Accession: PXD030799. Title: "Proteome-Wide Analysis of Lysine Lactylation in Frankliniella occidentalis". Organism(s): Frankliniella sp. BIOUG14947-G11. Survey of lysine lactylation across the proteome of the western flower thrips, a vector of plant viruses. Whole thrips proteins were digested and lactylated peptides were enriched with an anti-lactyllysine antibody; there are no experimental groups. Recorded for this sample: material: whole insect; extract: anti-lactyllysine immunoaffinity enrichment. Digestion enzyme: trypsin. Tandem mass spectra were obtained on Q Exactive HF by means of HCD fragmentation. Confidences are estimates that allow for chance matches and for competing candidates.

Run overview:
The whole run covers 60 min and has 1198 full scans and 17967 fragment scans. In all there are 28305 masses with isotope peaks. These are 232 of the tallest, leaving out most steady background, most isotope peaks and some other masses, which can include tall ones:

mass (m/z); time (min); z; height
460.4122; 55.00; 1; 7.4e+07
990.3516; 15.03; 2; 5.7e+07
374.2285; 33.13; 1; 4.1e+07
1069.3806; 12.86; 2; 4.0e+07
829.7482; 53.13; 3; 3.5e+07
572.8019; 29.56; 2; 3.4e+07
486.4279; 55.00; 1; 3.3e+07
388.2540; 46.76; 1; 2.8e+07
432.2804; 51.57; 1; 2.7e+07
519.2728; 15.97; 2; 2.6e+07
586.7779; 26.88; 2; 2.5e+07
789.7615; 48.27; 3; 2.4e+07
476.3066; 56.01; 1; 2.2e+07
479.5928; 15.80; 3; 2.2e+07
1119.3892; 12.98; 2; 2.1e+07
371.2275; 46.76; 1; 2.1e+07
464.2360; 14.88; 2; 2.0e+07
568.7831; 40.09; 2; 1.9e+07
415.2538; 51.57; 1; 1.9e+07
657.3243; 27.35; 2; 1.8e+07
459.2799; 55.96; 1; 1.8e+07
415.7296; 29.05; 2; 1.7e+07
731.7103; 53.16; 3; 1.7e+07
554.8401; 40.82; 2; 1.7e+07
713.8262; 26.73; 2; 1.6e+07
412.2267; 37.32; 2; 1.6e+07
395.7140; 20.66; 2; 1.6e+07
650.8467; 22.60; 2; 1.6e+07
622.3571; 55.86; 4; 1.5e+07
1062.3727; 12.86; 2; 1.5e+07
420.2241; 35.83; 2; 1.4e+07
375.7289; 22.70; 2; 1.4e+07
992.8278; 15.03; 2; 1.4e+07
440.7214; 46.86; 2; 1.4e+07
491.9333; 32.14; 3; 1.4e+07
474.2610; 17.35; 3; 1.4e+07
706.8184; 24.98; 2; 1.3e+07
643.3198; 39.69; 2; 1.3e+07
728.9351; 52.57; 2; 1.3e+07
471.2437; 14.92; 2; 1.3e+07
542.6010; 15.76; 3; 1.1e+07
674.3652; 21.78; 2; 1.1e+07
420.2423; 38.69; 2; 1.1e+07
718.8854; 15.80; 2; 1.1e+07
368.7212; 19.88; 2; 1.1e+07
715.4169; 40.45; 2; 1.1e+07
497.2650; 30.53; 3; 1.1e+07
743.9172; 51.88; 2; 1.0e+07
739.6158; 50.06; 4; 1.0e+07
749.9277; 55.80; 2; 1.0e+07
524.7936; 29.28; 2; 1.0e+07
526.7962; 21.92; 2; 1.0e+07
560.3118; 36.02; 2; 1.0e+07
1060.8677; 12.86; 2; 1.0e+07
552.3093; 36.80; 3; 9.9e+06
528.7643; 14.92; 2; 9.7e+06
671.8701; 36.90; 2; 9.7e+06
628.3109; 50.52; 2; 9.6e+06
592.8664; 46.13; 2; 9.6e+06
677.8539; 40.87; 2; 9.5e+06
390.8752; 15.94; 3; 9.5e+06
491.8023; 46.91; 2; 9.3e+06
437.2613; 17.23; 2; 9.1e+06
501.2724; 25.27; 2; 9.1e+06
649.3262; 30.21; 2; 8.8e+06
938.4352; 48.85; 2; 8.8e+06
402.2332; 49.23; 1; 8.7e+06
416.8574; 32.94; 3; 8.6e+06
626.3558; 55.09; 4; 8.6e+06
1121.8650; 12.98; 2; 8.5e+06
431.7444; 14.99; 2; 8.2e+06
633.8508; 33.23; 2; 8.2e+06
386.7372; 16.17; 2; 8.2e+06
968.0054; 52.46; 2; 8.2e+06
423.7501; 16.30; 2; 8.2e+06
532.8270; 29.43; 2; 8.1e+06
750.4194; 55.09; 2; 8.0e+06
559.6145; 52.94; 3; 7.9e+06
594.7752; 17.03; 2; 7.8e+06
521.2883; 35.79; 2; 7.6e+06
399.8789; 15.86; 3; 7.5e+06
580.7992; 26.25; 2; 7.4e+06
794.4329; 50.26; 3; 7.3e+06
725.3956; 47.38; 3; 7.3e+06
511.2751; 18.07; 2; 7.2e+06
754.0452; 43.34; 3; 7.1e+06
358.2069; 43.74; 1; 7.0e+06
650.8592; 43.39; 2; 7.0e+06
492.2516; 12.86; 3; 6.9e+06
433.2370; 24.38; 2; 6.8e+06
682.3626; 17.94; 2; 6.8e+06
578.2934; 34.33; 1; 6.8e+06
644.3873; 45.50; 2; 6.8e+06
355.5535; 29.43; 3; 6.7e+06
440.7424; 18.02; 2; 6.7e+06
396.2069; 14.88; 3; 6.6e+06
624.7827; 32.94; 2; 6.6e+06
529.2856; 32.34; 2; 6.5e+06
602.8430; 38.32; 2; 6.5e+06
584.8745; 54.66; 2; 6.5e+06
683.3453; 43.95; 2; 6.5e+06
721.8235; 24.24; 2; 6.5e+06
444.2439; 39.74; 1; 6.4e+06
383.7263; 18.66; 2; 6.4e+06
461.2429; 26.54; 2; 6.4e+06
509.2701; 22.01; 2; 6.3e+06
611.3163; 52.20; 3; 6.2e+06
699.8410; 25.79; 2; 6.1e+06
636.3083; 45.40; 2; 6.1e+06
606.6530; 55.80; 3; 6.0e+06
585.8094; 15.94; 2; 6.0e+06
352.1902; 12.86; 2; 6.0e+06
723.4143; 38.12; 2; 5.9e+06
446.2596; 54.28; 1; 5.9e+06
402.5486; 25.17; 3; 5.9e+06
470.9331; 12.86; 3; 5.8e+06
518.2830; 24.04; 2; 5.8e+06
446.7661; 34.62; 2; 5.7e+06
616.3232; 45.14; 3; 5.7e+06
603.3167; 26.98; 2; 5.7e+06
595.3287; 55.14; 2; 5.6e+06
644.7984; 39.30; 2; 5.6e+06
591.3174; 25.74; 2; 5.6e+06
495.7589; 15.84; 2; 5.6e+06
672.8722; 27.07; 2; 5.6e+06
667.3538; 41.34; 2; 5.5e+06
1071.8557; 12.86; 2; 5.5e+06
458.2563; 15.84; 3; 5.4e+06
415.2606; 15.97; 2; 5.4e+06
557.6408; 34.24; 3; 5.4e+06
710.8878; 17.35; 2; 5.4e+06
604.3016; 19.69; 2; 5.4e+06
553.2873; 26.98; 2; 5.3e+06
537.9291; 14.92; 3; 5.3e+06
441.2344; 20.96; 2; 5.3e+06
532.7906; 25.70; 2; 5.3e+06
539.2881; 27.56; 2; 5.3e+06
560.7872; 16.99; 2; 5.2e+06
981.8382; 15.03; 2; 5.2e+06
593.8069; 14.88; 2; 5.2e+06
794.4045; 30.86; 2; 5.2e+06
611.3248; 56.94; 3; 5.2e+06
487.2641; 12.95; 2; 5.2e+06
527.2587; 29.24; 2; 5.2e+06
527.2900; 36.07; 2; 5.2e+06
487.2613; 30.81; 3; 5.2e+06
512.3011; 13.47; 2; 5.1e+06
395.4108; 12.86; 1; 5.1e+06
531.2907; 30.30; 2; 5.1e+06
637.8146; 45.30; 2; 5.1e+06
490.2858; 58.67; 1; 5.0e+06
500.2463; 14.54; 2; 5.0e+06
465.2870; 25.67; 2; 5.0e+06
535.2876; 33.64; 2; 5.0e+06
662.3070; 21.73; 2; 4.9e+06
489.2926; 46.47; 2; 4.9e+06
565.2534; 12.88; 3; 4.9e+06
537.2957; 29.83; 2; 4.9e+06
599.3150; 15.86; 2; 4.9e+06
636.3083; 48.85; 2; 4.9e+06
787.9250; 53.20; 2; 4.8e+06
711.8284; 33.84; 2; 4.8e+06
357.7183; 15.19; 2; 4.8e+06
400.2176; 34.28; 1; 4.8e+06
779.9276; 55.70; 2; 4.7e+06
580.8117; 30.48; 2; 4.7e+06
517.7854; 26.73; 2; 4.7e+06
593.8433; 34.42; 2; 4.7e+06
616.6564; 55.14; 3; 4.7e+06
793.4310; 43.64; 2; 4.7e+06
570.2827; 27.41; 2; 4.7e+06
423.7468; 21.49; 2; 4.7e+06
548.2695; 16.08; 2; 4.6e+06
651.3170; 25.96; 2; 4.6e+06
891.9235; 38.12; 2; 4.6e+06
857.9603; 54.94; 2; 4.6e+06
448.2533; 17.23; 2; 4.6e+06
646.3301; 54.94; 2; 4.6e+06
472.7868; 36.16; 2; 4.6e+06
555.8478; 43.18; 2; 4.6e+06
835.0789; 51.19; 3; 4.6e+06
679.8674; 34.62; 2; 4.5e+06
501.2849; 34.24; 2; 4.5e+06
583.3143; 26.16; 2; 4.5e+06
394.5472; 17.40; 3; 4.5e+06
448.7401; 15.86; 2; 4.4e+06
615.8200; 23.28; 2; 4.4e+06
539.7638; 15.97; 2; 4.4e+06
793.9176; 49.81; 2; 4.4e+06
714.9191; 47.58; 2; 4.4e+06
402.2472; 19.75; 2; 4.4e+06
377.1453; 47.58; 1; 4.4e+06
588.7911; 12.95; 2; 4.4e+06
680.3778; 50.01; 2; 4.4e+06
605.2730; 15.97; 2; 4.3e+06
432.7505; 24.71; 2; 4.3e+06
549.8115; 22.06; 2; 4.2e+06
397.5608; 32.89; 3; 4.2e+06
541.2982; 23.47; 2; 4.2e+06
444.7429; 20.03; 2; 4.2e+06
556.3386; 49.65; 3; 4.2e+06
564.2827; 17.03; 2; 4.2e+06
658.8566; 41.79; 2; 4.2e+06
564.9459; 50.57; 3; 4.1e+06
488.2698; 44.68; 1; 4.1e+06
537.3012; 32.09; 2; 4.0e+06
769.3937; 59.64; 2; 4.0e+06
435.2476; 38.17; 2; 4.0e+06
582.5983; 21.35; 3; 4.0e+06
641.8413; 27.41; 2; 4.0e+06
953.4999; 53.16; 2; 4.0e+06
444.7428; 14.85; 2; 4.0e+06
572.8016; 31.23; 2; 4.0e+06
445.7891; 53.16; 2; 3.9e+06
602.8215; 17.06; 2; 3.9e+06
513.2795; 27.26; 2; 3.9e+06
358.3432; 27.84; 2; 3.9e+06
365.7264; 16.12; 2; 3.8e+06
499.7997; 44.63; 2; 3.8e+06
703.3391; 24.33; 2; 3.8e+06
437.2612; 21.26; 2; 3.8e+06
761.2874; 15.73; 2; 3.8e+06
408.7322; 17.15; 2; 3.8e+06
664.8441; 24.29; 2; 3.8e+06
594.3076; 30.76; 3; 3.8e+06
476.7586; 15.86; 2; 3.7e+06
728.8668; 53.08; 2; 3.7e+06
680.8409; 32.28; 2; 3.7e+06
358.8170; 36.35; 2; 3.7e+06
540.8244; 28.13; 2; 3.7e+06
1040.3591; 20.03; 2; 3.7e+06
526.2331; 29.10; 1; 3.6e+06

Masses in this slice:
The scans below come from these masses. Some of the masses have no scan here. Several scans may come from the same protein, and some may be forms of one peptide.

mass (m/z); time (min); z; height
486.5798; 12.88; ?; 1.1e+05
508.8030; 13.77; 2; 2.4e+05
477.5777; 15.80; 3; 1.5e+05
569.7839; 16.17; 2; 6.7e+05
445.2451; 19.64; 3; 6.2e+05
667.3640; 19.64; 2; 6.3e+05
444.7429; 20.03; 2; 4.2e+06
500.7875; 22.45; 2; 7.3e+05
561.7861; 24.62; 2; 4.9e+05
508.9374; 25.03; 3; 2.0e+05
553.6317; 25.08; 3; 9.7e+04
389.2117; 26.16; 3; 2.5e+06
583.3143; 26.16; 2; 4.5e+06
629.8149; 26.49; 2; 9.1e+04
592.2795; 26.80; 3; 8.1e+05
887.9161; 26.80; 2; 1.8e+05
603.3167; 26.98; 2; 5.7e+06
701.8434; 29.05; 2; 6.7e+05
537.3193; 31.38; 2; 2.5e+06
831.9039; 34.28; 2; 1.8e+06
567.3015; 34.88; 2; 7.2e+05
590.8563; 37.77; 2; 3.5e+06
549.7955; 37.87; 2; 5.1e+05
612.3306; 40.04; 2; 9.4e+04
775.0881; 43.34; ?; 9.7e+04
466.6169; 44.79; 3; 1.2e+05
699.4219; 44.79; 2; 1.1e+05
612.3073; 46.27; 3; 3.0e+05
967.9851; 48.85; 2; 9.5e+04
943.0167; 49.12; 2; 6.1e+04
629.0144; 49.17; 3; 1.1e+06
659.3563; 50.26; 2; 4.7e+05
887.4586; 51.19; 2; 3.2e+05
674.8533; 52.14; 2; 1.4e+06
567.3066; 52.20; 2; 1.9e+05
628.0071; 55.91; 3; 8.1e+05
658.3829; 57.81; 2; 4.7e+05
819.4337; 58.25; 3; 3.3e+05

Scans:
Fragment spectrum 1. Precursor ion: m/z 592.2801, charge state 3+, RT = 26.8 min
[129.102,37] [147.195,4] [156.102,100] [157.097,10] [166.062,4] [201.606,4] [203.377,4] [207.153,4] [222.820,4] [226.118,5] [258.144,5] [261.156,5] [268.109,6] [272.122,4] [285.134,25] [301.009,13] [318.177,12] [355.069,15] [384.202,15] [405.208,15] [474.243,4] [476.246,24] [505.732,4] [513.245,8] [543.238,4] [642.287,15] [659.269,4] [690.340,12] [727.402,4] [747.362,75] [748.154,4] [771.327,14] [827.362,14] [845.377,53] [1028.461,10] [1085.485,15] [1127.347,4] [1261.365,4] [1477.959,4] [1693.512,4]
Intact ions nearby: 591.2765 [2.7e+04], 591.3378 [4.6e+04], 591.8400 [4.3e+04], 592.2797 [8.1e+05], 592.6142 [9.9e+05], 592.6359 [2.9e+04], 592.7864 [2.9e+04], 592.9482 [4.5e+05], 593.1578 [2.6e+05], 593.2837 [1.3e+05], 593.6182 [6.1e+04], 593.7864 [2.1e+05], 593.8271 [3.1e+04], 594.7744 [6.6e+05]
First choice: FHVEEEGK[+72.0211]GVDASGNK - fairly confident
Interpreted peaks: 129.102 = y1-H2O, 157.097 = internal-GV, 258.144 = internal-GK[+72.0211], 261.156 = y2, 272.122 = internal-GVD, 285.134 = b2, 318.177 = y3, 384.202 = b3, 405.208 = y4, 474.243 = y9++, 476.246 = y5, 505.732 = b8-H2O++, 513.245 = b4, 642.287 = b5, 690.340 = y7, 747.362 = y8, 771.327 = b6, 1028.461 = b8, 1085.485 = b9

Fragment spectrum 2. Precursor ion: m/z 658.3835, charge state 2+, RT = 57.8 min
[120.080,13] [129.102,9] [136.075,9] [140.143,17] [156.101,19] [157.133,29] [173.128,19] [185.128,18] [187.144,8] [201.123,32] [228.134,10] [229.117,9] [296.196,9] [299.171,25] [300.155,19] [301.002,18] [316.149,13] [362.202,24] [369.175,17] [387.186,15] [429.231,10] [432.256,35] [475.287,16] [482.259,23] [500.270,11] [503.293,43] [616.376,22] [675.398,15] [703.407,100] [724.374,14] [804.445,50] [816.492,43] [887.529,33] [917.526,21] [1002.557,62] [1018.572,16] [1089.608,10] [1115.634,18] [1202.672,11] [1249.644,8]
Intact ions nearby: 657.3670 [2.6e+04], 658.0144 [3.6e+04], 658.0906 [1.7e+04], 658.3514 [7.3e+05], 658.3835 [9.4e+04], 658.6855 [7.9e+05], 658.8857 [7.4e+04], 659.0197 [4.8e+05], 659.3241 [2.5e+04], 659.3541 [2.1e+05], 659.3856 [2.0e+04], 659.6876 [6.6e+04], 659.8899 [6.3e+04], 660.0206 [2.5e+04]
First choice: LSIDALSLAGK[+72.0211]R - fairly confident
Interpreted peaks: 157.133 = internal-AL-CO, 173.128 = a2, 185.128 = internal-AL, 201.123 = b2, 229.117 = internal-ID, 296.196 = b3-H2O, 300.155 = internal-IDA, 316.149 = internal-SID, 387.186 = internal-SIDA, 429.231 = b4, 432.256 = y3, 482.259 = b5-H2O, 500.270 = b5, 503.293 = y4, 616.376 = y5, 703.407 = y6, 816.492 = y7, 887.529 = y8, 1002.557 = y9, 1115.634 = y10, 1202.672 = y11

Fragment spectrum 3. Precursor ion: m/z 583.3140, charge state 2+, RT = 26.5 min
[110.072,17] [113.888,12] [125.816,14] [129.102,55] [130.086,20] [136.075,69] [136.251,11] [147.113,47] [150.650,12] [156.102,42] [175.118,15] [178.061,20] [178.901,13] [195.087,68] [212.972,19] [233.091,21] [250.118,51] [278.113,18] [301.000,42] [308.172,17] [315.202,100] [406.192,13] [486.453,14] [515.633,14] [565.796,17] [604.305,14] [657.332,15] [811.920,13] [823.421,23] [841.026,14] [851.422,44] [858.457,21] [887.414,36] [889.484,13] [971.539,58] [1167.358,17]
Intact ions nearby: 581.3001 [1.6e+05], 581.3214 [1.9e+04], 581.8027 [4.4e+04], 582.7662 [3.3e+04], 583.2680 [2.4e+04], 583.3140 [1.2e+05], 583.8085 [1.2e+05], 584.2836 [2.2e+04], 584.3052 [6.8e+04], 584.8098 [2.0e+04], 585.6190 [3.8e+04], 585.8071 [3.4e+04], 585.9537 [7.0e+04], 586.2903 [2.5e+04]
First choice: GHLDK[+72.0211]LDPAK - tentative
Interpreted peaks: 110.072 = imm(H), 129.102 = y1-H2O, 130.086 = y1-NH3, 147.113 = y1, 195.087 = b2, 308.172 = b3, 315.202 = y3, 851.422 = b7, 858.457 = y7, 971.539 = y8

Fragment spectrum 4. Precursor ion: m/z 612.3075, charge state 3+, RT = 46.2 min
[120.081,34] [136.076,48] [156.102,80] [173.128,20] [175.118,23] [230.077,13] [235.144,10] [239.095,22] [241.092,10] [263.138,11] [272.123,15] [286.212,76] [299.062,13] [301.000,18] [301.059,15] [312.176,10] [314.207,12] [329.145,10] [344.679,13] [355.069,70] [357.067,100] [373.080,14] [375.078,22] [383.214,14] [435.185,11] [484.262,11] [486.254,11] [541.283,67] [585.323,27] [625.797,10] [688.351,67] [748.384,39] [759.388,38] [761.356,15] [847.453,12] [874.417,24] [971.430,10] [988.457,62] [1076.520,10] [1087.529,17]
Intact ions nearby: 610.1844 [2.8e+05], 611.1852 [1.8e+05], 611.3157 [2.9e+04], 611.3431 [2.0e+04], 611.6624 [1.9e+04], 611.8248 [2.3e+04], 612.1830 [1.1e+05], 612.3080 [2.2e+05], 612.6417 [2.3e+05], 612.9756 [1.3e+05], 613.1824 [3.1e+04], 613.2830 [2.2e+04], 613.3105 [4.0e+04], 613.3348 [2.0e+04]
First choice: K[+72.0211]LGDVYVNDAFGTAHR - fairly confident
Interpreted peaks: 120.081 = imm(F), 136.076 = imm(Y), 173.128 = a1, 175.118 = y1, 230.077 = internal-ND, 235.144 = internal-VY-CO, 263.138 = internal-VY, 272.123 = internal-GDV, 286.212 = a2, 312.176 = y2, 314.207 = b2, 329.145 = internal-VND, 344.679 = y6++, 383.214 = y3, 435.185 = internal-GDVY, 484.262 = y4, 486.254 = b4, 541.283 = y5, 585.323 = b5, 625.797 = y11++, 688.351 = y6, 748.384 = b6, 759.388 = y7, 761.356 = y14++, 847.453 = b7, 874.417 = y8, 971.430 = y9-NH3, 988.457 = y9, 1076.520 = b9, 1087.529 = y10

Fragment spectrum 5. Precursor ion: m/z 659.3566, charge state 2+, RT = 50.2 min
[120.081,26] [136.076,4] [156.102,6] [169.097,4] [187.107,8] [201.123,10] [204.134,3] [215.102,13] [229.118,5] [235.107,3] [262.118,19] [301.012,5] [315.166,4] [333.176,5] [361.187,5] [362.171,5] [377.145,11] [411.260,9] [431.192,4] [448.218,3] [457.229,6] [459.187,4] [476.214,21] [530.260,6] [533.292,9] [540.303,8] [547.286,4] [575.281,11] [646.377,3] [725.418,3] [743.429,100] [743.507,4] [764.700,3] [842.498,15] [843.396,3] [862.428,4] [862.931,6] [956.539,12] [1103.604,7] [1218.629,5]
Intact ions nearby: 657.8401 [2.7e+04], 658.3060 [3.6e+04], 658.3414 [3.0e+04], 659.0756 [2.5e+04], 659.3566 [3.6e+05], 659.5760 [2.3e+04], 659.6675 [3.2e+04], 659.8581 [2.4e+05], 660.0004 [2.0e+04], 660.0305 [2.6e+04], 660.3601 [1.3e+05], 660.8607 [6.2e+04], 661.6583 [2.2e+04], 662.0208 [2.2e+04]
First choice: VDFNVPLK[+72.0211]EGK - fairly confident
Interpreted peaks: 120.081 = imm(F), 187.107 = a2, 204.134 = y2, 215.102 = b2, 262.118 = internal-FN, 315.166 = y3-H2O, 333.176 = y3, 361.187 = internal-FNV, 362.171 = b3, 377.145 = internal-DFN, 411.260 = internal-PLK[+72.0211], 448.218 = a4, 459.187 = b4-NH3, 476.214 = b4, 533.292 = y4, 540.303 = internal-PLK[+72.0211]E, 547.286 = a5, 575.281 = b5, 646.377 = y5, 725.418 = y6-H2O, 743.429 = y6, 842.498 = y7, 956.539 = y8, 1103.604 = y9, 1218.629 = y10

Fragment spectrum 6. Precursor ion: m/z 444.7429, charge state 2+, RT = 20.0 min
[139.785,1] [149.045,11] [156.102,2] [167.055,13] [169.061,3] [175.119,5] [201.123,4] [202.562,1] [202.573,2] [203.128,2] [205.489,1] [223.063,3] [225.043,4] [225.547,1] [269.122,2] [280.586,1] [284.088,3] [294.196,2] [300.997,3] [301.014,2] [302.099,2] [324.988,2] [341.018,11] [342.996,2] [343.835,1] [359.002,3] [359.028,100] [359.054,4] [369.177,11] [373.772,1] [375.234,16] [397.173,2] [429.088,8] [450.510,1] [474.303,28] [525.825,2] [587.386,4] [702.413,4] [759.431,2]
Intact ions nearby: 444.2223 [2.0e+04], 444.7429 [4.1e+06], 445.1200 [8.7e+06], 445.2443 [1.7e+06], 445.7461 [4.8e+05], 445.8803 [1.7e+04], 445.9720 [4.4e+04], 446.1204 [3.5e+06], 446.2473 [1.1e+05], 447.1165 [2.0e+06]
First choice: EGDIVK[+72.0211]R - leaning
Interpreted peaks: 169.061 = b2-H2O, 175.119 = y1, 284.088 = b3-H2O, 294.196 = y4++, 302.099 = b3, 375.234 = y2, 397.173 = b4-H2O, 474.303 = y3, 587.386 = y4, 702.413 = y5, 759.431 = y6

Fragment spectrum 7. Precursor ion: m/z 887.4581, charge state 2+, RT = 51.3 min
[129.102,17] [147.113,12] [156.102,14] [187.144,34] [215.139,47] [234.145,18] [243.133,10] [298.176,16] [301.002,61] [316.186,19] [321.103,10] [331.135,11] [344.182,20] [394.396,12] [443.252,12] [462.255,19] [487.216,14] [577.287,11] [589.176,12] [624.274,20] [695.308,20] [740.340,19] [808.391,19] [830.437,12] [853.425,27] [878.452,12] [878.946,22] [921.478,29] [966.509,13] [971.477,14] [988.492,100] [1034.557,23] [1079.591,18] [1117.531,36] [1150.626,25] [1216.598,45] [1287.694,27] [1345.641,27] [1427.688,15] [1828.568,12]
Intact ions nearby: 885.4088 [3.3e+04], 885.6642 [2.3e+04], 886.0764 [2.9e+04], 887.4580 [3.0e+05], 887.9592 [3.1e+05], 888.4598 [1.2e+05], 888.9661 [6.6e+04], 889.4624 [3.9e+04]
First choice: DNGK[+72.0211]HALIIYDDLSK - fairly confident
Interpreted peaks: 129.102 = y1-H2O, 147.113 = y1, 234.145 = y2, 462.255 = y4, 487.216 = b4, 577.287 = y5, 624.274 = b5, 695.308 = b6, 740.340 = y6, 808.391 = b7, 853.425 = y7, 878.452 = precursor-H2O++, 878.946 = precursor-NH3++, 921.478 = b8, 966.509 = y8, 1034.557 = b9, 1079.591 = y9, 1150.626 = y10, 1287.694 = y11, 1427.688 = b12

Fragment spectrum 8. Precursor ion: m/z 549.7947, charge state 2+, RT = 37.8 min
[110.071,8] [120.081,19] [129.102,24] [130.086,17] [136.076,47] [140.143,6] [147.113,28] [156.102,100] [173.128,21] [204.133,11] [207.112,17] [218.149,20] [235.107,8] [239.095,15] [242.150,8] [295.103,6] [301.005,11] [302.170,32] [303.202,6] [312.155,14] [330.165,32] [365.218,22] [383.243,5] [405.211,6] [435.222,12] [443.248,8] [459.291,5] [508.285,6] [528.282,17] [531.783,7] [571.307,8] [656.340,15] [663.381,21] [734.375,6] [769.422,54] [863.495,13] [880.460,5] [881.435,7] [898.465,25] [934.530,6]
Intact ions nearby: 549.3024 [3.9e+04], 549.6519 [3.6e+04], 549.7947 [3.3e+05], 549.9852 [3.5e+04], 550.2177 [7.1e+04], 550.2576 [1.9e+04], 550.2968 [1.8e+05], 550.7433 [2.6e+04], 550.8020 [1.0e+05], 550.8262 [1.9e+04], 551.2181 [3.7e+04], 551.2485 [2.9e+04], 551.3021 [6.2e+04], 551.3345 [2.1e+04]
First choice: K[+72.0211]ELQYFAK - fairly confident
Interpreted peaks: 120.081 = imm(F), 129.102 = y1-H2O, 130.086 = y1-NH3, 136.076 = imm(Y), 147.113 = y1, 173.128 = a1, 218.149 = y2, 242.150 = internal-LQ, 302.170 = a2, 312.155 = b2-H2O, 330.165 = b2, 365.218 = y3, 405.211 = internal-LQY, 443.248 = b3, 528.282 = y4, 571.307 = b4, 656.340 = y5, 734.375 = b5, 769.422 = y6, 880.460 = y7-H2O, 881.435 = b6, 898.465 = y7

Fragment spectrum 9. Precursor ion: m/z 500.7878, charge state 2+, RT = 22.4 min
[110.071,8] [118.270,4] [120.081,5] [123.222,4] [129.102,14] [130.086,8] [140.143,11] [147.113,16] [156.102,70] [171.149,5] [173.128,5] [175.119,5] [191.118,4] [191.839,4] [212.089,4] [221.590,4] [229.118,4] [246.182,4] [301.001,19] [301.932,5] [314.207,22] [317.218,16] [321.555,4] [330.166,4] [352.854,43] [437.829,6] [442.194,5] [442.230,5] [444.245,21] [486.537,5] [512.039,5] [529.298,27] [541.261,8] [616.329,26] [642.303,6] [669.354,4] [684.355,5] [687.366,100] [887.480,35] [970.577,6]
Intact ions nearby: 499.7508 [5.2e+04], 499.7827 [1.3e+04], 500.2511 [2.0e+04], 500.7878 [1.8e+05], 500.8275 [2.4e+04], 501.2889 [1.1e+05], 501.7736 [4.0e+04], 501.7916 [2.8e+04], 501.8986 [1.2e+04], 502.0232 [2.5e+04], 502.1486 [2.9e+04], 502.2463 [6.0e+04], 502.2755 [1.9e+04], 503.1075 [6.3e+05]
First choice: IK[+72.0211]ASPDAVK - fairly confident
Interpreted peaks: 129.102 = y1-H2O, 130.086 = y1-NH3, 147.113 = y1, 246.182 = y2, 314.207 = b2, 317.218 = y3, 444.245 = y8++, 529.298 = y5, 616.329 = y6, 669.354 = y7-H2O, 684.355 = b6, 687.366 = y7, 887.480 = y8

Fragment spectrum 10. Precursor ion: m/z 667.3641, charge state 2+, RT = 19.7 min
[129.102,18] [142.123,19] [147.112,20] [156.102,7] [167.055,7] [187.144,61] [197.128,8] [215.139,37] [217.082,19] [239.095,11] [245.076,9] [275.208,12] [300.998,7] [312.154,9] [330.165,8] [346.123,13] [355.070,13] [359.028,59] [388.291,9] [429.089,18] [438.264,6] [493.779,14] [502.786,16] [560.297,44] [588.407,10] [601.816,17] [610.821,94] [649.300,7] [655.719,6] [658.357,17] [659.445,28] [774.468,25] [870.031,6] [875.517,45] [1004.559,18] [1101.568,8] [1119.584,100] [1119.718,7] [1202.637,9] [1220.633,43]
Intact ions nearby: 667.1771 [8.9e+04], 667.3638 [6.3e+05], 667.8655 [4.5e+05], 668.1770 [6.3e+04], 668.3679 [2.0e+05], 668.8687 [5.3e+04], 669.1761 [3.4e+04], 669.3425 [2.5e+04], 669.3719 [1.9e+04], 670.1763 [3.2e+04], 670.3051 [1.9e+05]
First choice: ITDETDAK[+72.0211]LKK - fairly confident
Interpreted peaks: 129.102 = y1-H2O, 147.112 = y1, 187.144 = a2, 197.128 = b2-H2O, 215.139 = b2, 217.082 = internal-TD, 245.076 = internal-DE, 275.208 = y2, 312.154 = b3-H2O, 330.165 = b3, 346.123 = internal-TDE, 388.291 = y3, 438.264 = y7++, 493.779 = y8-H2O++, 502.786 = y8++, 560.297 = y9++, 588.407 = y4, 601.816 = y10-H2O++, 610.821 = y10++, 658.357 = precursor-H2O++, 659.445 = y5, 774.468 = y6, 875.517 = y7, 1004.559 = y8, 1101.568 = y9-H2O, 1119.584 = y9, 1220.633 = y10

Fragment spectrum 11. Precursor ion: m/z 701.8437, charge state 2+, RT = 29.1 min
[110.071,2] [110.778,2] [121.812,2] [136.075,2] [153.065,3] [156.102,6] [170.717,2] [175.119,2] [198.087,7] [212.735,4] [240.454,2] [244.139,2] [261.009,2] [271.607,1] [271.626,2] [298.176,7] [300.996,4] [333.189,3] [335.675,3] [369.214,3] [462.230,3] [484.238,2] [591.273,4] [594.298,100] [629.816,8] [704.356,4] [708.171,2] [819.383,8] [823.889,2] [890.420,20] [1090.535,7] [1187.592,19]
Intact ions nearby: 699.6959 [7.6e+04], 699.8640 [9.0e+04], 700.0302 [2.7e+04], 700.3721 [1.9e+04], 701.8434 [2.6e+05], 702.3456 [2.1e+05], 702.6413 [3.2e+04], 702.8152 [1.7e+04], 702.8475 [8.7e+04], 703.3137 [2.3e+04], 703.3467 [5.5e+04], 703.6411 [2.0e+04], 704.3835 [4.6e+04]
First choice: GSAPK[+72.0211]ADLEETGR - fairly confident
Interpreted peaks: 175.119 = y1, 198.087 = b3-H2O, 298.176 = internal-PK[+72.0211], 333.189 = y3, 369.214 = internal-APK[+72.0211], 462.230 = y4, 484.238 = internal-PK[+72.0211]AD, 591.273 = y5, 594.298 = y10++, 629.816 = y11++, 704.356 = y6, 819.383 = y7, 890.420 = y8, 1090.535 = y9, 1187.592 = y10

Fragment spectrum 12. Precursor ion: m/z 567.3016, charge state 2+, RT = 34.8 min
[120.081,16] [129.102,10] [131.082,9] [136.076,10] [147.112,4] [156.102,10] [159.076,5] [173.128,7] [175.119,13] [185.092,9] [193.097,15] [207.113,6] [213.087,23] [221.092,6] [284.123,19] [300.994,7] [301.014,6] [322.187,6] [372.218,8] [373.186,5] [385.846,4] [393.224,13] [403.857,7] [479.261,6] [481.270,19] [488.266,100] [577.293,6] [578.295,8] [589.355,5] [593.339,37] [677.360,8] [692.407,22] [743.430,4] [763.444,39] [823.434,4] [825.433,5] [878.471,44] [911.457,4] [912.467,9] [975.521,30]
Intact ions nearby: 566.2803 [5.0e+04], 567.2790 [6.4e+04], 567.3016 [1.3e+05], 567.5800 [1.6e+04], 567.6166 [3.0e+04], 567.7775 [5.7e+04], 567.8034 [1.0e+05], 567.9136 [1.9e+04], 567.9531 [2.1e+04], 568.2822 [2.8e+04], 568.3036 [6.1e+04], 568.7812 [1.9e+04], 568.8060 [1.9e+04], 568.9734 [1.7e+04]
First choice: ASPDAVK[+72.0211]AFR - fairly confident
Interpreted peaks: 120.081 = imm(F), 131.082 = a2, 159.076 = b2, 175.119 = y1, 185.092 = internal-SP, 213.087 = internal-PD, 284.123 = internal-PDA, 322.187 = y2, 393.224 = y3, 479.261 = y8-H2O++, 488.266 = y8++, 593.339 = y4, 692.407 = y5, 763.444 = y6, 878.471 = y7, 975.521 = y8

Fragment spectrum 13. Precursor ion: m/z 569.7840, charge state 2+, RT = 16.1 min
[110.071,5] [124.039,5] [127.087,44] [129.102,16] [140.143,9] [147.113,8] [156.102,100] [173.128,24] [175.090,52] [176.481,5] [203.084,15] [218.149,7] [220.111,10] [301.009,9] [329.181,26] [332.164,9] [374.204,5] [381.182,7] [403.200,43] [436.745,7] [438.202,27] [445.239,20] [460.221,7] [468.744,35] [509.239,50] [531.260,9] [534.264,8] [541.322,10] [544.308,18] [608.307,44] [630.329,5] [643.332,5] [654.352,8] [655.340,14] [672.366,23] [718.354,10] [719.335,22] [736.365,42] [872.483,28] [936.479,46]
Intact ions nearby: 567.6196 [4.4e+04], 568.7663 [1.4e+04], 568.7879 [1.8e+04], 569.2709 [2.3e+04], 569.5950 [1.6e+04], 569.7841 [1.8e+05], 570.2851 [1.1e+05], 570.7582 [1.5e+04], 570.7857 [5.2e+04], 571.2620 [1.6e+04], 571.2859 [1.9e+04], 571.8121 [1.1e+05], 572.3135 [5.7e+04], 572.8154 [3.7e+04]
First choice: AMK[+72.0211]QVAGSM[+15.9949]K - fairly confident
Interpreted peaks: 129.102 = y1-H2O, 147.113 = y1, 175.090 = a2, 203.084 = b2, 329.181 = internal-K[+72.0211]Q, 332.164 = internal-MK[+72.0211], 374.204 = y4-CH4SO, 381.182 = y3, 403.200 = b3, 436.745 = y8-CH4SO++, 438.202 = y4, 445.239 = y5-CH4SO, 460.221 = internal-MK[+72.0211]Q, 468.744 = y8++, 509.239 = y5, 531.260 = b4, 534.264 = y9++, 544.308 = y6-CH4SO, 608.307 = y6, 630.329 = b5, 672.366 = y7-CH4SO, 718.354 = y7-H2O, 719.335 = y7-NH3, 736.365 = y7, 872.483 = y8-CH4SO, 936.479 = y8

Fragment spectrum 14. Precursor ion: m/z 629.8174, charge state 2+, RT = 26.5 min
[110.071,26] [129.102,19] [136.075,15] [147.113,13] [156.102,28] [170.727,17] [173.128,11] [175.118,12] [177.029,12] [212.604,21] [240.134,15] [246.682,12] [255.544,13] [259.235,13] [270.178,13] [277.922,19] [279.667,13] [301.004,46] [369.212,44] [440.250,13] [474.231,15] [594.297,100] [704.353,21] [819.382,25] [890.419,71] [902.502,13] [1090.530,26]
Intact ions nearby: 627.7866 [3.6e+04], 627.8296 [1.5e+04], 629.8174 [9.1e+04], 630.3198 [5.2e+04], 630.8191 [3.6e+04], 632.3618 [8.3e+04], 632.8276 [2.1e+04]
Compared with scan 11, the neutral mass is about 144.05 Da lighter. Shared peaks include scan 11's y1, y6, y7, y8, y9 and y10++.
First choice: APK[+72.0211]ADLEETGR - fairly confident
Interpreted peaks: 175.118 = y1, 369.212 = b3, 440.250 = b4, 594.297 = y10++, 704.353 = y6, 819.382 = y7, 890.419 = y8, 1090.530 = y9

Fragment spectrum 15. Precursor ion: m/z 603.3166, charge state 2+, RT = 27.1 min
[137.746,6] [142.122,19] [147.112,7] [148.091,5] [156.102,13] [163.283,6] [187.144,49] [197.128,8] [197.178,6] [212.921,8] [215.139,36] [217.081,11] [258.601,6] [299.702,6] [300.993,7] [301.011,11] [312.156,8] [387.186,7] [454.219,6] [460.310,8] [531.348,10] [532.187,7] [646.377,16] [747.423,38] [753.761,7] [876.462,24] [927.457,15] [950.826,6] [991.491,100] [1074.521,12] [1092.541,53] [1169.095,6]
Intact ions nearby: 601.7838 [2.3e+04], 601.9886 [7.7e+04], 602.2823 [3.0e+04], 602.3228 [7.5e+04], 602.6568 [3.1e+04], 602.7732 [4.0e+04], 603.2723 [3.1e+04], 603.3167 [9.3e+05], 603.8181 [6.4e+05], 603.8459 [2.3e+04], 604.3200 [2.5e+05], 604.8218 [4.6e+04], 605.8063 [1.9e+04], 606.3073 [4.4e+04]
Relative to scan 10, the neutral mass is about 128.10 Da lighter. Shared peaks include scan 10's b2 and y1. Moved by the same mass: that scan's y4 to 460.310 (y3 here), y5 to 531.348 (y4 here), y6 to 646.377 (y5 here), y7 to 747.423 (y6 here), y8 to 876.462 (y7 here).
First choice: ITDETDAK[+72.0211]LK - fairly confident
Interpreted peaks: 147.112 = y1, 187.144 = a2, 197.128 = b2-H2O, 215.139 = b2, 217.081 = internal-TD, 312.156 = b3-H2O, 387.186 = internal-DAK[+72.0211], 460.310 = y3, 531.348 = y4, 646.377 = y5, 747.423 = y6, 876.462 = y7, 991.491 = y8, 1074.521 = y9-H2O, 1092.541 = y9

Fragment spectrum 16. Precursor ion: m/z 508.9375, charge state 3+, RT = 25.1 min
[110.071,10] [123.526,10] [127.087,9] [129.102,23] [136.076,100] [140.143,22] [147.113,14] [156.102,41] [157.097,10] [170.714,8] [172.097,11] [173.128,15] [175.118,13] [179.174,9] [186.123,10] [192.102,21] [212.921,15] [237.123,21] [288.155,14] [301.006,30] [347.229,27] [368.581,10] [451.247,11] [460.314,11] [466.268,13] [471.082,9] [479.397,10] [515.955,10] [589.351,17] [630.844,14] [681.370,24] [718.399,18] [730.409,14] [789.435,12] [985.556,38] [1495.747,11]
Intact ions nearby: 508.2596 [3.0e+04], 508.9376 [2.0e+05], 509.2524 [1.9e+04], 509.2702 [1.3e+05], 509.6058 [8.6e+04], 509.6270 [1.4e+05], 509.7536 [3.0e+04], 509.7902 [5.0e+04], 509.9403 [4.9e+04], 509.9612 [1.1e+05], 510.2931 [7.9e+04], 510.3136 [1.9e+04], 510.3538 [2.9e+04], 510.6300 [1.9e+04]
First choice: YTM[+15.9949]KPVAEELK[+72.0211]K - fairly confident
Interpreted peaks: 129.102 = y1-H2O, 136.076 = imm(Y), 147.113 = y1, 237.123 = a2, 347.229 = y2, 460.314 = y3, 589.351 = y4, 630.844 = y10++, 681.370 = y11++, 718.399 = y5, 789.435 = y6, 985.556 = y8

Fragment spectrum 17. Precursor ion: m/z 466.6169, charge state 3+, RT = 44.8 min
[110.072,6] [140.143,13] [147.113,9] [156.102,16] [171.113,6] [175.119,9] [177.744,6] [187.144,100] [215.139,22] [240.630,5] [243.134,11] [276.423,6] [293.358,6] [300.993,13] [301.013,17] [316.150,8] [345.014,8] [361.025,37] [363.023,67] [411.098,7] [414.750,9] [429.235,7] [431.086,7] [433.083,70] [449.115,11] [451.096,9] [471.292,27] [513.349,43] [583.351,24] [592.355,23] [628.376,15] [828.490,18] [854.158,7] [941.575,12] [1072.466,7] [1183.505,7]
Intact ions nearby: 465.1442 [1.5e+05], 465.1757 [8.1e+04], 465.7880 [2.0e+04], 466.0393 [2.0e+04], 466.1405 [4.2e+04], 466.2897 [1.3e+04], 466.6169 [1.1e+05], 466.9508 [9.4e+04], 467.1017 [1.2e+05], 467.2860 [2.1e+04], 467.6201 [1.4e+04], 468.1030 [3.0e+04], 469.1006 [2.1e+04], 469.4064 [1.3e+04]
First choice: TIELLK[+72.0211]DPIKR - fairly confident
Interpreted peaks: 175.119 = y1, 187.144 = a2, 215.139 = b2, 243.134 = internal-IE, 316.150 = internal-K[+72.0211]D, 414.750 = y6++, 429.235 = internal-LK[+72.0211]D, 471.292 = y7++, 513.349 = y4, 583.351 = y9-H2O++, 592.355 = y9++, 628.376 = y5, 828.490 = y6, 941.575 = y7

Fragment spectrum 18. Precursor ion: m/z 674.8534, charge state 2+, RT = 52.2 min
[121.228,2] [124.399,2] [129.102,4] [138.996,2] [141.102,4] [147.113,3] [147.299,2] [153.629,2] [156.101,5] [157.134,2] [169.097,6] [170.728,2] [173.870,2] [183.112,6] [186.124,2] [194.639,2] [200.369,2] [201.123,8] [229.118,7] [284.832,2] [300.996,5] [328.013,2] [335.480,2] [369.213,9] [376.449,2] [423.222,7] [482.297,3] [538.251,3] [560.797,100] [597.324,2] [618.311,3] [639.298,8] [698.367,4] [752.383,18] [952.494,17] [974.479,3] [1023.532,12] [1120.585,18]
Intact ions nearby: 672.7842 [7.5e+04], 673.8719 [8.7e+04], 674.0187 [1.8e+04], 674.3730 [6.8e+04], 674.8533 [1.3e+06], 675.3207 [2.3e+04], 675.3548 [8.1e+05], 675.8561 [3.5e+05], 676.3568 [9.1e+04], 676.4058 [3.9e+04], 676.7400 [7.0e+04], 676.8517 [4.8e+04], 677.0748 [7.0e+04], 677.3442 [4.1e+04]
First choice: LDPAK[+72.0211]ITDFEK - fairly confident
Interpreted peaks: 129.102 = y1-H2O, 141.102 = internal-PA-CO, 147.113 = y1, 169.097 = internal-PA, 201.123 = a2, 229.118 = b2, 369.213 = internal-PAK[+72.0211], 423.222 = y3, 482.297 = internal-PAK[+72.0211]I, 538.251 = y4, 560.797 = y9++, 597.324 = b5, 618.311 = y10++, 639.298 = y5, 698.367 = internal-PAK[+72.0211]ITD, 752.383 = y6, 952.494 = y7, 1023.532 = y8, 1120.585 = y9

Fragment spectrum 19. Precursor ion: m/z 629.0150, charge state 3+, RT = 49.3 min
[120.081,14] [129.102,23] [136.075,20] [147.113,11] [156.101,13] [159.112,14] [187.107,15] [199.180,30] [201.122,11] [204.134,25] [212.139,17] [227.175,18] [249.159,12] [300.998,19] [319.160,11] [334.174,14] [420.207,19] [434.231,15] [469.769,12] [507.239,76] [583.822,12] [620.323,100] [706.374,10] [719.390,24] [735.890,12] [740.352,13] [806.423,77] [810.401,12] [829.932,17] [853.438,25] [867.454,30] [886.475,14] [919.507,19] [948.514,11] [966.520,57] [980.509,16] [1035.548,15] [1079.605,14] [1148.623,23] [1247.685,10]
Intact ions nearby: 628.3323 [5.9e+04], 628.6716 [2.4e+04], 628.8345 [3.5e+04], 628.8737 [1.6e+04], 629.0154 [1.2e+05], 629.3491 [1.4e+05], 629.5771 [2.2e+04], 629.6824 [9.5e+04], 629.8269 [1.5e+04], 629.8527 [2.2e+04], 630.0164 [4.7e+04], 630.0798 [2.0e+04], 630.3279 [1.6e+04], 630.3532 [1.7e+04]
First choice: ILTSHK[+72.0211]DVLSVISTDGK - fairly confident
Interpreted peaks: 129.102 = y1-H2O, 147.113 = y1, 187.107 = y2-NH3, 199.180 = a2, 201.122 = internal-LS, 204.134 = y2, 227.175 = b2, 319.160 = y3, 420.207 = y4, 434.231 = b7++, 507.239 = y5, 583.822 = b10++, 620.323 = y6, 719.390 = y7, 735.890 = y13++, 806.423 = y8, 829.932 = y15++, 867.454 = b7, 886.475 = y16++, 919.507 = y9, 948.514 = b8-H2O, 966.520 = b8, 1079.605 = b9, 1148.623 = b10-H2O, 1247.685 = b11-H2O

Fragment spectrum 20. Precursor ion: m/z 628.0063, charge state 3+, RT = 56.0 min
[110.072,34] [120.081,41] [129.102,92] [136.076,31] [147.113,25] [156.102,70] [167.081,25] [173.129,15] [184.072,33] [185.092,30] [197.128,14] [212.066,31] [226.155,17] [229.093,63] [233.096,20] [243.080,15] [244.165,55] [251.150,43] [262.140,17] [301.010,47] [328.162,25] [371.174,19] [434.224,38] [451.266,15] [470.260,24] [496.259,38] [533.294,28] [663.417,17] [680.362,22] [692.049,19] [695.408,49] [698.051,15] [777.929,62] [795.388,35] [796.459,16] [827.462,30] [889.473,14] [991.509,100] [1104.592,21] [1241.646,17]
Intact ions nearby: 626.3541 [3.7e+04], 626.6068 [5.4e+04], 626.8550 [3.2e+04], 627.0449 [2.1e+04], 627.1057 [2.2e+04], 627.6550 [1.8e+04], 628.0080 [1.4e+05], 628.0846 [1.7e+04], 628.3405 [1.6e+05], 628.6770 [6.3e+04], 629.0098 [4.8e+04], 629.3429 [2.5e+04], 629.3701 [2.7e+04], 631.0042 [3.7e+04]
First choice: NNVK[+72.0211]LHLPVDFVTADK - fairly confident
Interpreted peaks: 110.072 = imm(H), 120.081 = imm(F), 129.102 = y1-H2O, 147.113 = y1, 197.128 = internal-PV, 212.066 = b2-NH3, 229.093 = b2, 251.150 = internal-LH, 262.140 = y2, 328.162 = b3, 434.224 = y4, 451.266 = internal-K[+72.0211]LH, 496.259 = y9++, 533.294 = y5, 680.362 = y6, 777.929 = y13++, 795.388 = y7, 827.462 = y14++, 991.509 = y9, 1104.592 = y10, 1241.646 = y11

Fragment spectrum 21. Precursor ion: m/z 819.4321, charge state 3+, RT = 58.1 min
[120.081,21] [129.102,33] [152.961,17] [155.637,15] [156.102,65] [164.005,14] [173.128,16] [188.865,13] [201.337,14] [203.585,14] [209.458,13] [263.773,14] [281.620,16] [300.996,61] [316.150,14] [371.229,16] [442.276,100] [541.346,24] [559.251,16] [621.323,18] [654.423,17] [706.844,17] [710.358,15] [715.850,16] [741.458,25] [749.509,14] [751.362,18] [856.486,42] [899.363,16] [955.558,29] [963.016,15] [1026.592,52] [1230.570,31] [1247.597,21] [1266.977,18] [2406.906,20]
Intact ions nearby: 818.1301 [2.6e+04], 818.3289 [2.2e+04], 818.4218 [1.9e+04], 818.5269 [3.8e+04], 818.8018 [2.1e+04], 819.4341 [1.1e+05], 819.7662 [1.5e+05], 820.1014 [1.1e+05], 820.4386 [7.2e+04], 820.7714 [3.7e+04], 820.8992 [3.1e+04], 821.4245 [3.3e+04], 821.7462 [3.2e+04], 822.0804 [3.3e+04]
First choice: ESVRDPMQ[+0.9840]TGIK[+86.0368]AVDSLVPIGR at M+1 - doubtful
Interpreted peaks: 316.150 = b3, 371.229 = y7++, 442.276 = y4, 541.346 = y5, 654.423 = y6, 706.844 = b12-NH3++, 741.458 = y7, 856.486 = y8, 955.558 = y9, 1026.592 = y10

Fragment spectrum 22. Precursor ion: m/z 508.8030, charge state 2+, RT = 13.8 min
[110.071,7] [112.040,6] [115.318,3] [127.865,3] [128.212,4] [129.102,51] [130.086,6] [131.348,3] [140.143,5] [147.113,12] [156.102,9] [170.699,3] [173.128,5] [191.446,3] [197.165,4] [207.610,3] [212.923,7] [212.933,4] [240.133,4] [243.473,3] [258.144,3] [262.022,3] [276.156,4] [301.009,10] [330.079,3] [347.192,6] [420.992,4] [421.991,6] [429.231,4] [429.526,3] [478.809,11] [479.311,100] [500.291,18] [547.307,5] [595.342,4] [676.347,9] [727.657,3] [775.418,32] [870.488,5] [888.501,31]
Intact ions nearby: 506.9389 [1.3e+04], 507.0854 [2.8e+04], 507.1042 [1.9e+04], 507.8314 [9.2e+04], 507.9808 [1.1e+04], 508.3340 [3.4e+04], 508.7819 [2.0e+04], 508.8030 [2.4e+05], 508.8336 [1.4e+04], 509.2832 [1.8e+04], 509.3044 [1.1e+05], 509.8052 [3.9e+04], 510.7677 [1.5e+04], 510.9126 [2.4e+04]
First choice: KLVEK[+72.0211]AEK - fairly confident
Interpreted peaks: 129.102 = y1-H2O, 130.086 = y1-NH3, 147.113 = y1, 258.144 = y2-H2O, 276.156 = y2, 347.192 = y3, 429.231 = internal-VEK[+72.0211], 500.291 = precursor-NH3++, 547.307 = y4, 676.347 = y5, 775.418 = y6, 870.488 = b7, 888.501 = y7

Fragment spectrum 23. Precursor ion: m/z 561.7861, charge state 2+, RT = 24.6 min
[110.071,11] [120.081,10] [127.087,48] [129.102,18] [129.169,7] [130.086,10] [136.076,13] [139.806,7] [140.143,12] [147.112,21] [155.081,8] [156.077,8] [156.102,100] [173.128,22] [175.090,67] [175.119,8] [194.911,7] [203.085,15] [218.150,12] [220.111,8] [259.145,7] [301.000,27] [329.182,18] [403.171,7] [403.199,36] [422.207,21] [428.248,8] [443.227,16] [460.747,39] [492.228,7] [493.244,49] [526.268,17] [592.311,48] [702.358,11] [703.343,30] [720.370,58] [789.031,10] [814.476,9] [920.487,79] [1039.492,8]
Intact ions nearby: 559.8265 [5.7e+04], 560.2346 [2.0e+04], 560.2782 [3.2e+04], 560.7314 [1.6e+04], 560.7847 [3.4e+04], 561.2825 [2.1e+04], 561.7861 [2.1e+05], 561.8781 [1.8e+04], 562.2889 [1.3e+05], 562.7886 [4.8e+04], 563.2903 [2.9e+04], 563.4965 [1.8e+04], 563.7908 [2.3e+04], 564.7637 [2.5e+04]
Compared with scan 13, the neutral mass is about 16.00 Da lighter. Shared peaks include scan 13's b2, b3 and y1. Shifted by that mass: scan 13's y4 to 422.207, y5 to 493.244, y6 to 592.311, y7 to 720.370, y8 to 920.487.
First choice: AMK[+72.0211]QVAGSMK - fairly confident
Interpreted peaks: 129.102 = y1-H2O, 130.086 = y1-NH3, 147.112 = y1, 175.090 = a2, 203.085 = b2, 329.182 = internal-K[+72.0211]Q, 403.199 = b3, 422.207 = y4, 428.248 = internal-K[+72.0211]QV, 460.747 = y8++, 493.244 = y5, 526.268 = y9++, 592.311 = y6, 702.358 = y7-H2O, 703.343 = y7-NH3, 720.370 = y7, 920.487 = y8

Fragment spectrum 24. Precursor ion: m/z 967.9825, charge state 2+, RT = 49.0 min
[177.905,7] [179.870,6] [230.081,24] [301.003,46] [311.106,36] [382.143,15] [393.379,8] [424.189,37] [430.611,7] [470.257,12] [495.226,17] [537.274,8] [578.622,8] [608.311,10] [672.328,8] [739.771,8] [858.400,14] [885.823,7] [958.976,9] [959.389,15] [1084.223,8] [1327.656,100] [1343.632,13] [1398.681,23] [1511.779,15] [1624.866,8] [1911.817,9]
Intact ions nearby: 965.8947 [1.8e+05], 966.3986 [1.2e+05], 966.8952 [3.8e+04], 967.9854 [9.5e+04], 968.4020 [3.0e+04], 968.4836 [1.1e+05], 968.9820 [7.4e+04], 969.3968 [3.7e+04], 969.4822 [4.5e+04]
First choice: YM[+15.9949]ILAPATMQK[+72.0211]EPEPK - doubtful
Interpreted peaks: 311.106 = b2, 424.189 = b3, 470.257 = y4, 537.274 = b4, 608.311 = b5, 958.976 = precursor-H2O++, 1327.656 = y11, 1398.681 = y12, 1511.779 = y13, 1624.866 = y14

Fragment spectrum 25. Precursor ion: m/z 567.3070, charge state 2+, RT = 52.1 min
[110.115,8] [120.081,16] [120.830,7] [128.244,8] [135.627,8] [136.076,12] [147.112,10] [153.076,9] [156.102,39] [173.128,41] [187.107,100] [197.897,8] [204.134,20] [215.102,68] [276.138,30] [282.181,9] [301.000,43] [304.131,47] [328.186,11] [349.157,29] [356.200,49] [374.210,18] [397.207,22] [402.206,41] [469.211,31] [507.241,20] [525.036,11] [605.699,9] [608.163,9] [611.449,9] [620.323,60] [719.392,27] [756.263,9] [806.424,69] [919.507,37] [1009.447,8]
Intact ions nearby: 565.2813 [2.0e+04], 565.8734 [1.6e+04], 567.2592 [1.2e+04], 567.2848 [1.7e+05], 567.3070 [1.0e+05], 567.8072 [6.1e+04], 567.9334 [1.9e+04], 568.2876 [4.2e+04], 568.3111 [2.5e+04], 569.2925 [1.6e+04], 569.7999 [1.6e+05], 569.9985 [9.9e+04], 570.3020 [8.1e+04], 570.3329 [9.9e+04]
Against scan 19, this peptide measures about 751.42 Da lighter. The peaks in common include scan 19's y1, y2, y5, y6, y7, y8 and y9. Moved by the same mass: scan 19's b8 to 215.102 (b2 here), b9 to 328.186 (b3 here).
First choice: DVLSVISTDGK - confident
Interpreted peaks: 147.112 = y1, 187.107 = a2, 204.134 = y2, 215.102 = b2, 328.186 = b3, 397.207 = b4-H2O, 507.241 = y5, 620.323 = y6, 719.392 = y7, 806.424 = y8, 919.507 = y9

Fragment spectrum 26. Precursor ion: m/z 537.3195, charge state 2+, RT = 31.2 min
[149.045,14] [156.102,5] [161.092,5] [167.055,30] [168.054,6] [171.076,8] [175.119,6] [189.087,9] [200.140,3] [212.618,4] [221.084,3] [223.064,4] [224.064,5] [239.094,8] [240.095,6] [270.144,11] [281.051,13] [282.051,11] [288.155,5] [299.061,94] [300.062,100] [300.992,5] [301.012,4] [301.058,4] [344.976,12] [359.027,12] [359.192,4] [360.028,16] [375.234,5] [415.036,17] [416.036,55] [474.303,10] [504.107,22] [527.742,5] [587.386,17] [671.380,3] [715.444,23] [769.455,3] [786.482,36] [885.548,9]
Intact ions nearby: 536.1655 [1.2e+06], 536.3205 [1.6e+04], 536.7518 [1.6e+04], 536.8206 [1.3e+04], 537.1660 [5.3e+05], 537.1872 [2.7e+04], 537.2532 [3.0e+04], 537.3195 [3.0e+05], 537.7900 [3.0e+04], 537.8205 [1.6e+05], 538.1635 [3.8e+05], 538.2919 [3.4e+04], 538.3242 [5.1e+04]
First choice: STVAQIVK[+72.0211]R - fairly confident
Interpreted peaks: 161.092 = a2, 171.076 = b2-H2O, 175.119 = y1, 189.087 = b2, 270.144 = b3-H2O, 288.155 = b3, 359.192 = b4, 375.234 = y2, 474.303 = y3, 587.386 = y4, 715.444 = y5, 769.455 = y6-NH3, 786.482 = y6, 885.548 = y7

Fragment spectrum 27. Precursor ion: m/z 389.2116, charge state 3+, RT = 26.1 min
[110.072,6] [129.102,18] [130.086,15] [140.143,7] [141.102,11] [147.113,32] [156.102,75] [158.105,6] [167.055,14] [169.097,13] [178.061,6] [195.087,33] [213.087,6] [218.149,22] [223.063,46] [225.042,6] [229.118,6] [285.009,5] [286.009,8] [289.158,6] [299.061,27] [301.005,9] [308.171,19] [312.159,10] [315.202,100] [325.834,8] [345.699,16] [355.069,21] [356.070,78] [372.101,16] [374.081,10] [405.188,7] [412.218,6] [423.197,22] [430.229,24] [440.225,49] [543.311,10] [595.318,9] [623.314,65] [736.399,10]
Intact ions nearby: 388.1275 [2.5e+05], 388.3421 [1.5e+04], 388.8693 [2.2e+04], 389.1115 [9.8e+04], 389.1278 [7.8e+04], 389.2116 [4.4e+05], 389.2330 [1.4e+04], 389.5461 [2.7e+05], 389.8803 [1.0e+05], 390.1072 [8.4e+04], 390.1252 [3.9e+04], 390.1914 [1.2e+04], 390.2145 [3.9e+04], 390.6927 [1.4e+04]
First choice: GHLDK[+72.0211]LDPAK - fairly confident
Interpreted peaks: 110.072 = imm(H), 129.102 = y1-H2O, 130.086 = y1-NH3, 141.102 = internal-PA-CO, 147.113 = y1, 158.105 = y3++, 169.097 = internal-PA, 195.087 = b2, 213.087 = internal-DP, 218.149 = y2, 229.118 = internal-LD, 308.171 = b3, 312.159 = b5++, 315.202 = y3, 405.188 = b4-H2O, 412.218 = y4-H2O, 423.197 = b4, 430.229 = y4, 543.311 = y5, 595.318 = a5, 623.314 = b5, 736.399 = b6

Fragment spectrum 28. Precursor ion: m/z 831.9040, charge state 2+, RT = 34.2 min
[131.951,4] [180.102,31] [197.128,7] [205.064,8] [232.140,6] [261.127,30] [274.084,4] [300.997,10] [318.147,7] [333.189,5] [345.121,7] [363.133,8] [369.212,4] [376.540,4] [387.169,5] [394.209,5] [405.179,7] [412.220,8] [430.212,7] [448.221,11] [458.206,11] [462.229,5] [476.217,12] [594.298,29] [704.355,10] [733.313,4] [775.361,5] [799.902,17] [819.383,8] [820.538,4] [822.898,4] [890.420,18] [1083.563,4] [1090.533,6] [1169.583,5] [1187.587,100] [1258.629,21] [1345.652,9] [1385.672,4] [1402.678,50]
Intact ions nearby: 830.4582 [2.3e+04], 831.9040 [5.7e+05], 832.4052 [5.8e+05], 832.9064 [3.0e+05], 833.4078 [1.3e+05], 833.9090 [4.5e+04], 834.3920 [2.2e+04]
Compared with scan 11, this peptide measures about 260.12 Da heavier. The peaks in common include scan 11's y3, y4, y6, y7, y8, y9, y10 and y10++.
First choice: IM[+15.9949]GSAPK[+72.0211]ADLEETGR - fairly confident
Interpreted peaks: 197.128 = b2-CH4SO, 205.064 = internal-M[+15.9949]G, 232.140 = y2, 261.127 = b2, 318.147 = b3, 333.189 = y3, 363.133 = internal-M[+15.9949]GSA, 369.212 = internal-APK[+72.0211], 387.169 = b4-H2O, 405.179 = b4, 412.220 = b5-CH4SO, 448.221 = a5, 458.206 = b5-H2O, 462.229 = y4, 476.217 = b5, 594.298 = y10++, 704.355 = y6, 775.361 = y14++, 799.902 = precursor-CH4SO++, 819.383 = y7, 822.898 = precursor-H2O++, 890.420 = y8, 1090.533 = y9, 1169.583 = y10-H2O, 1187.587 = y10, 1258.629 = y11, 1345.652 = y12, 1402.678 = y13

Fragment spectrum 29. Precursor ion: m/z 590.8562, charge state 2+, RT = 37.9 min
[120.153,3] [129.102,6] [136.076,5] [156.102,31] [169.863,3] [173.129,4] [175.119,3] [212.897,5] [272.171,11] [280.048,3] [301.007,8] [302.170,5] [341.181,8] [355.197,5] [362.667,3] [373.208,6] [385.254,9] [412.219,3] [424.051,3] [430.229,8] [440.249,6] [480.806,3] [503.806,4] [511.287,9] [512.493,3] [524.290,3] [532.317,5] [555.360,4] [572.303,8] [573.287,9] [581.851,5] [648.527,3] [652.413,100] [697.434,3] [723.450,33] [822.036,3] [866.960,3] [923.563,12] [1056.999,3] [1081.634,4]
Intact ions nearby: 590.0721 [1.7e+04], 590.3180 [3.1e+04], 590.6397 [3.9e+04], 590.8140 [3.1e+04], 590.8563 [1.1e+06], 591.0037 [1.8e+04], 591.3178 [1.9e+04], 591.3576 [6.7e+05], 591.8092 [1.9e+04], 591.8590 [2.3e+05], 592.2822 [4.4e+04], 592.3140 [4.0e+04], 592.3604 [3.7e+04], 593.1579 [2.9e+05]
First choice: VGTK[+72.0211]APGIIPR - leaning
Interpreted peaks: 129.102 = a2, 175.119 = y1, 272.171 = y2, 302.170 = internal-TK[+72.0211], 355.197 = internal-TK[+72.0211]A-H2O, 373.208 = internal-TK[+72.0211]A, 385.254 = y3, 430.229 = internal-GTK[+72.0211]A, 440.249 = b4-H2O, 511.287 = b5-H2O, 532.317 = y10-H2O++, 555.360 = y5, 581.851 = precursor-H2O++, 652.413 = y6, 723.450 = y7, 923.563 = y8, 1081.634 = y10

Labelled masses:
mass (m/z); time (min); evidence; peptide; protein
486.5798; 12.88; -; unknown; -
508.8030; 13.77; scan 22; KLVEK[+72.0211]AEK; Phosphoglycerate kinase (A0A6J1T4L8)
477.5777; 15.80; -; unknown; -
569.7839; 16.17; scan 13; AMK[+72.0211]QVAGSM[+15.9949]K; ATP synthase subunit alpha (A0A482JNV8)
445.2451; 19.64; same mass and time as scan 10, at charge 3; ITDETDAK[+72.0211]LKK; ATP synthase subunit alpha (A0A482JNV8)
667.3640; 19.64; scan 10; ITDETDAK[+72.0211]LKK; ATP synthase subunit alpha (A0A482JNV8)
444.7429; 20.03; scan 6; EGDIVK[+72.0211]R (uncertain); ATP synthase subunit alpha (A0A482JNV8), if the peptide is right
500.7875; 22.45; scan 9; IK[+72.0211]ASPDAVK; Phosphoglycerate kinase (A0A6J1T4L8)
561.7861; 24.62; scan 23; AMK[+72.0211]QVAGSMK; ATP synthase subunit alpha (A0A482JNV8)
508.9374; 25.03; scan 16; YTM[+15.9949]KPVAEELK[+72.0211]K; Phosphoglycerate kinase (A0A6J1T4L8)
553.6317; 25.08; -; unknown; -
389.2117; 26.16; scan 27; GHLDK[+72.0211]LDPAK; ATP synthase subunit alpha (A0A482JNV8)
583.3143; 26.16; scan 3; GHLDK[+72.0211]LDPAK (only a guess); ATP synthase subunit alpha (A0A482JNV8), if the peptide is right
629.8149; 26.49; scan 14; APK[+72.0211]ADLEETGR; ATP synthase subunit alpha (A0A482JNV8)
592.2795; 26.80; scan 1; FHVEEEGK[+72.0211]GVDASGNK; Phosphoglycerate kinase (A0A6J1T4L8)
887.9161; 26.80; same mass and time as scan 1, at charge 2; FHVEEEGK[+72.0211]GVDASGNK; Phosphoglycerate kinase (A0A6J1T4L8)
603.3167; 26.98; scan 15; ITDETDAK[+72.0211]LK; ATP synthase subunit alpha (A0A482JNV8)
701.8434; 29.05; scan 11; GSAPK[+72.0211]ADLEETGR; ATP synthase subunit alpha (A0A482JNV8)
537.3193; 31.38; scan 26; STVAQIVK[+72.0211]R; ATP synthase subunit alpha (A0A482JNV8)
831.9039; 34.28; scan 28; IM[+15.9949]GSAPK[+72.0211]ADLEETGR; ATP synthase subunit alpha (A0A482JNV8)
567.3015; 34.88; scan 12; ASPDAVK[+72.0211]AFR; Phosphoglycerate kinase (A0A6J1T4L8)
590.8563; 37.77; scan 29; VGTK[+72.0211]APGIIPR (uncertain); ATP synthase subunit alpha (A0A482JNV8), if the peptide is right
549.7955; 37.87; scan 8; K[+72.0211]ELQYFAK; Phosphoglycerate kinase (A0A6J1T4L8)
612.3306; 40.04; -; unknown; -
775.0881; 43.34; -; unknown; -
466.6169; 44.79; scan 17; TIELLK[+72.0211]DPIKR; Phosphoglycerate kinase (A0A6J1T4L8)
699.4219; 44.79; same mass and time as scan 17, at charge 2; TIELLK[+72.0211]DPIKR; Phosphoglycerate kinase (A0A6J1T4L8)
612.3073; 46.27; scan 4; K[+72.0211]LGDVYVNDAFGTAHR; Phosphoglycerate kinase (A0A6J1T4L8)
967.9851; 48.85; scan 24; YM[+15.9949]ILAPATMQK[+72.0211]EPEPK (only a guess); Myosin heavy chain, muscle isoform X9 (A0A9C6XQG6), if the peptide is right
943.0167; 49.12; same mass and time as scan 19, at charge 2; ILTSHK[+72.0211]DVLSVISTDGK; ATP synthase subunit alpha (A0A482JNV8)
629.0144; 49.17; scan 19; ILTSHK[+72.0211]DVLSVISTDGK; ATP synthase subunit alpha (A0A482JNV8)
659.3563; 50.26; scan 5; VDFNVPLK[+72.0211]EGK; Phosphoglycerate kinase (A0A6J1T4L8)
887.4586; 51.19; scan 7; DNGK[+72.0211]HALIIYDDLSK; ATP synthase subunit alpha (A0A482JNV8)
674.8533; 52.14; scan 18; LDPAK[+72.0211]ITDFEK; ATP synthase subunit alpha (A0A482JNV8)
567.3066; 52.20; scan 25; DVLSVISTDGK; ATP synthase subunit alpha (A0A482JNV8)
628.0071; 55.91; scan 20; NNVK[+72.0211]LHLPVDFVTADK; Phosphoglycerate kinase (A0A6J1T4L8)
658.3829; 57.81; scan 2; LSIDALSLAGK[+72.0211]R; Phosphoglycerate kinase (A0A6J1T4L8)
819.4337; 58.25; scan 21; ESVRDPMQ[+0.9840]TGIK[+86.0368]AVDSLVPIGR at M+1 (only a guess); ATP synthase subunit alpha (A0A482JNV8), if the peptide is right

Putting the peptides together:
- Scans 1, 2, 4, 5, 8, 9, 12, 16, 17, 20 and 22: 11 peptides of Phosphoglycerate kinase (LOC113211422, A0A6J1T4L8, Frankliniella occidentalis). These scans cover residues 6-17, 22-32, 74-85, 122-149, 154-169, 190-197, 266-289 and 318-328 of its 415 residues.
- Scans 7, 10, 11, 13, 14, 15, 18, 19, 23, 25, 26, 27 and 28: 12 peptides of ATP synthase subunit alpha (LOC113206634, A0A482JNV8, Frankliniella occidentalis). These scans cover residues 57-71, 252-260, 300-314, 423-432, 492-507 and 513-540 of its 554 residues. Scans 3, 6, 21 and 29 may belong here too.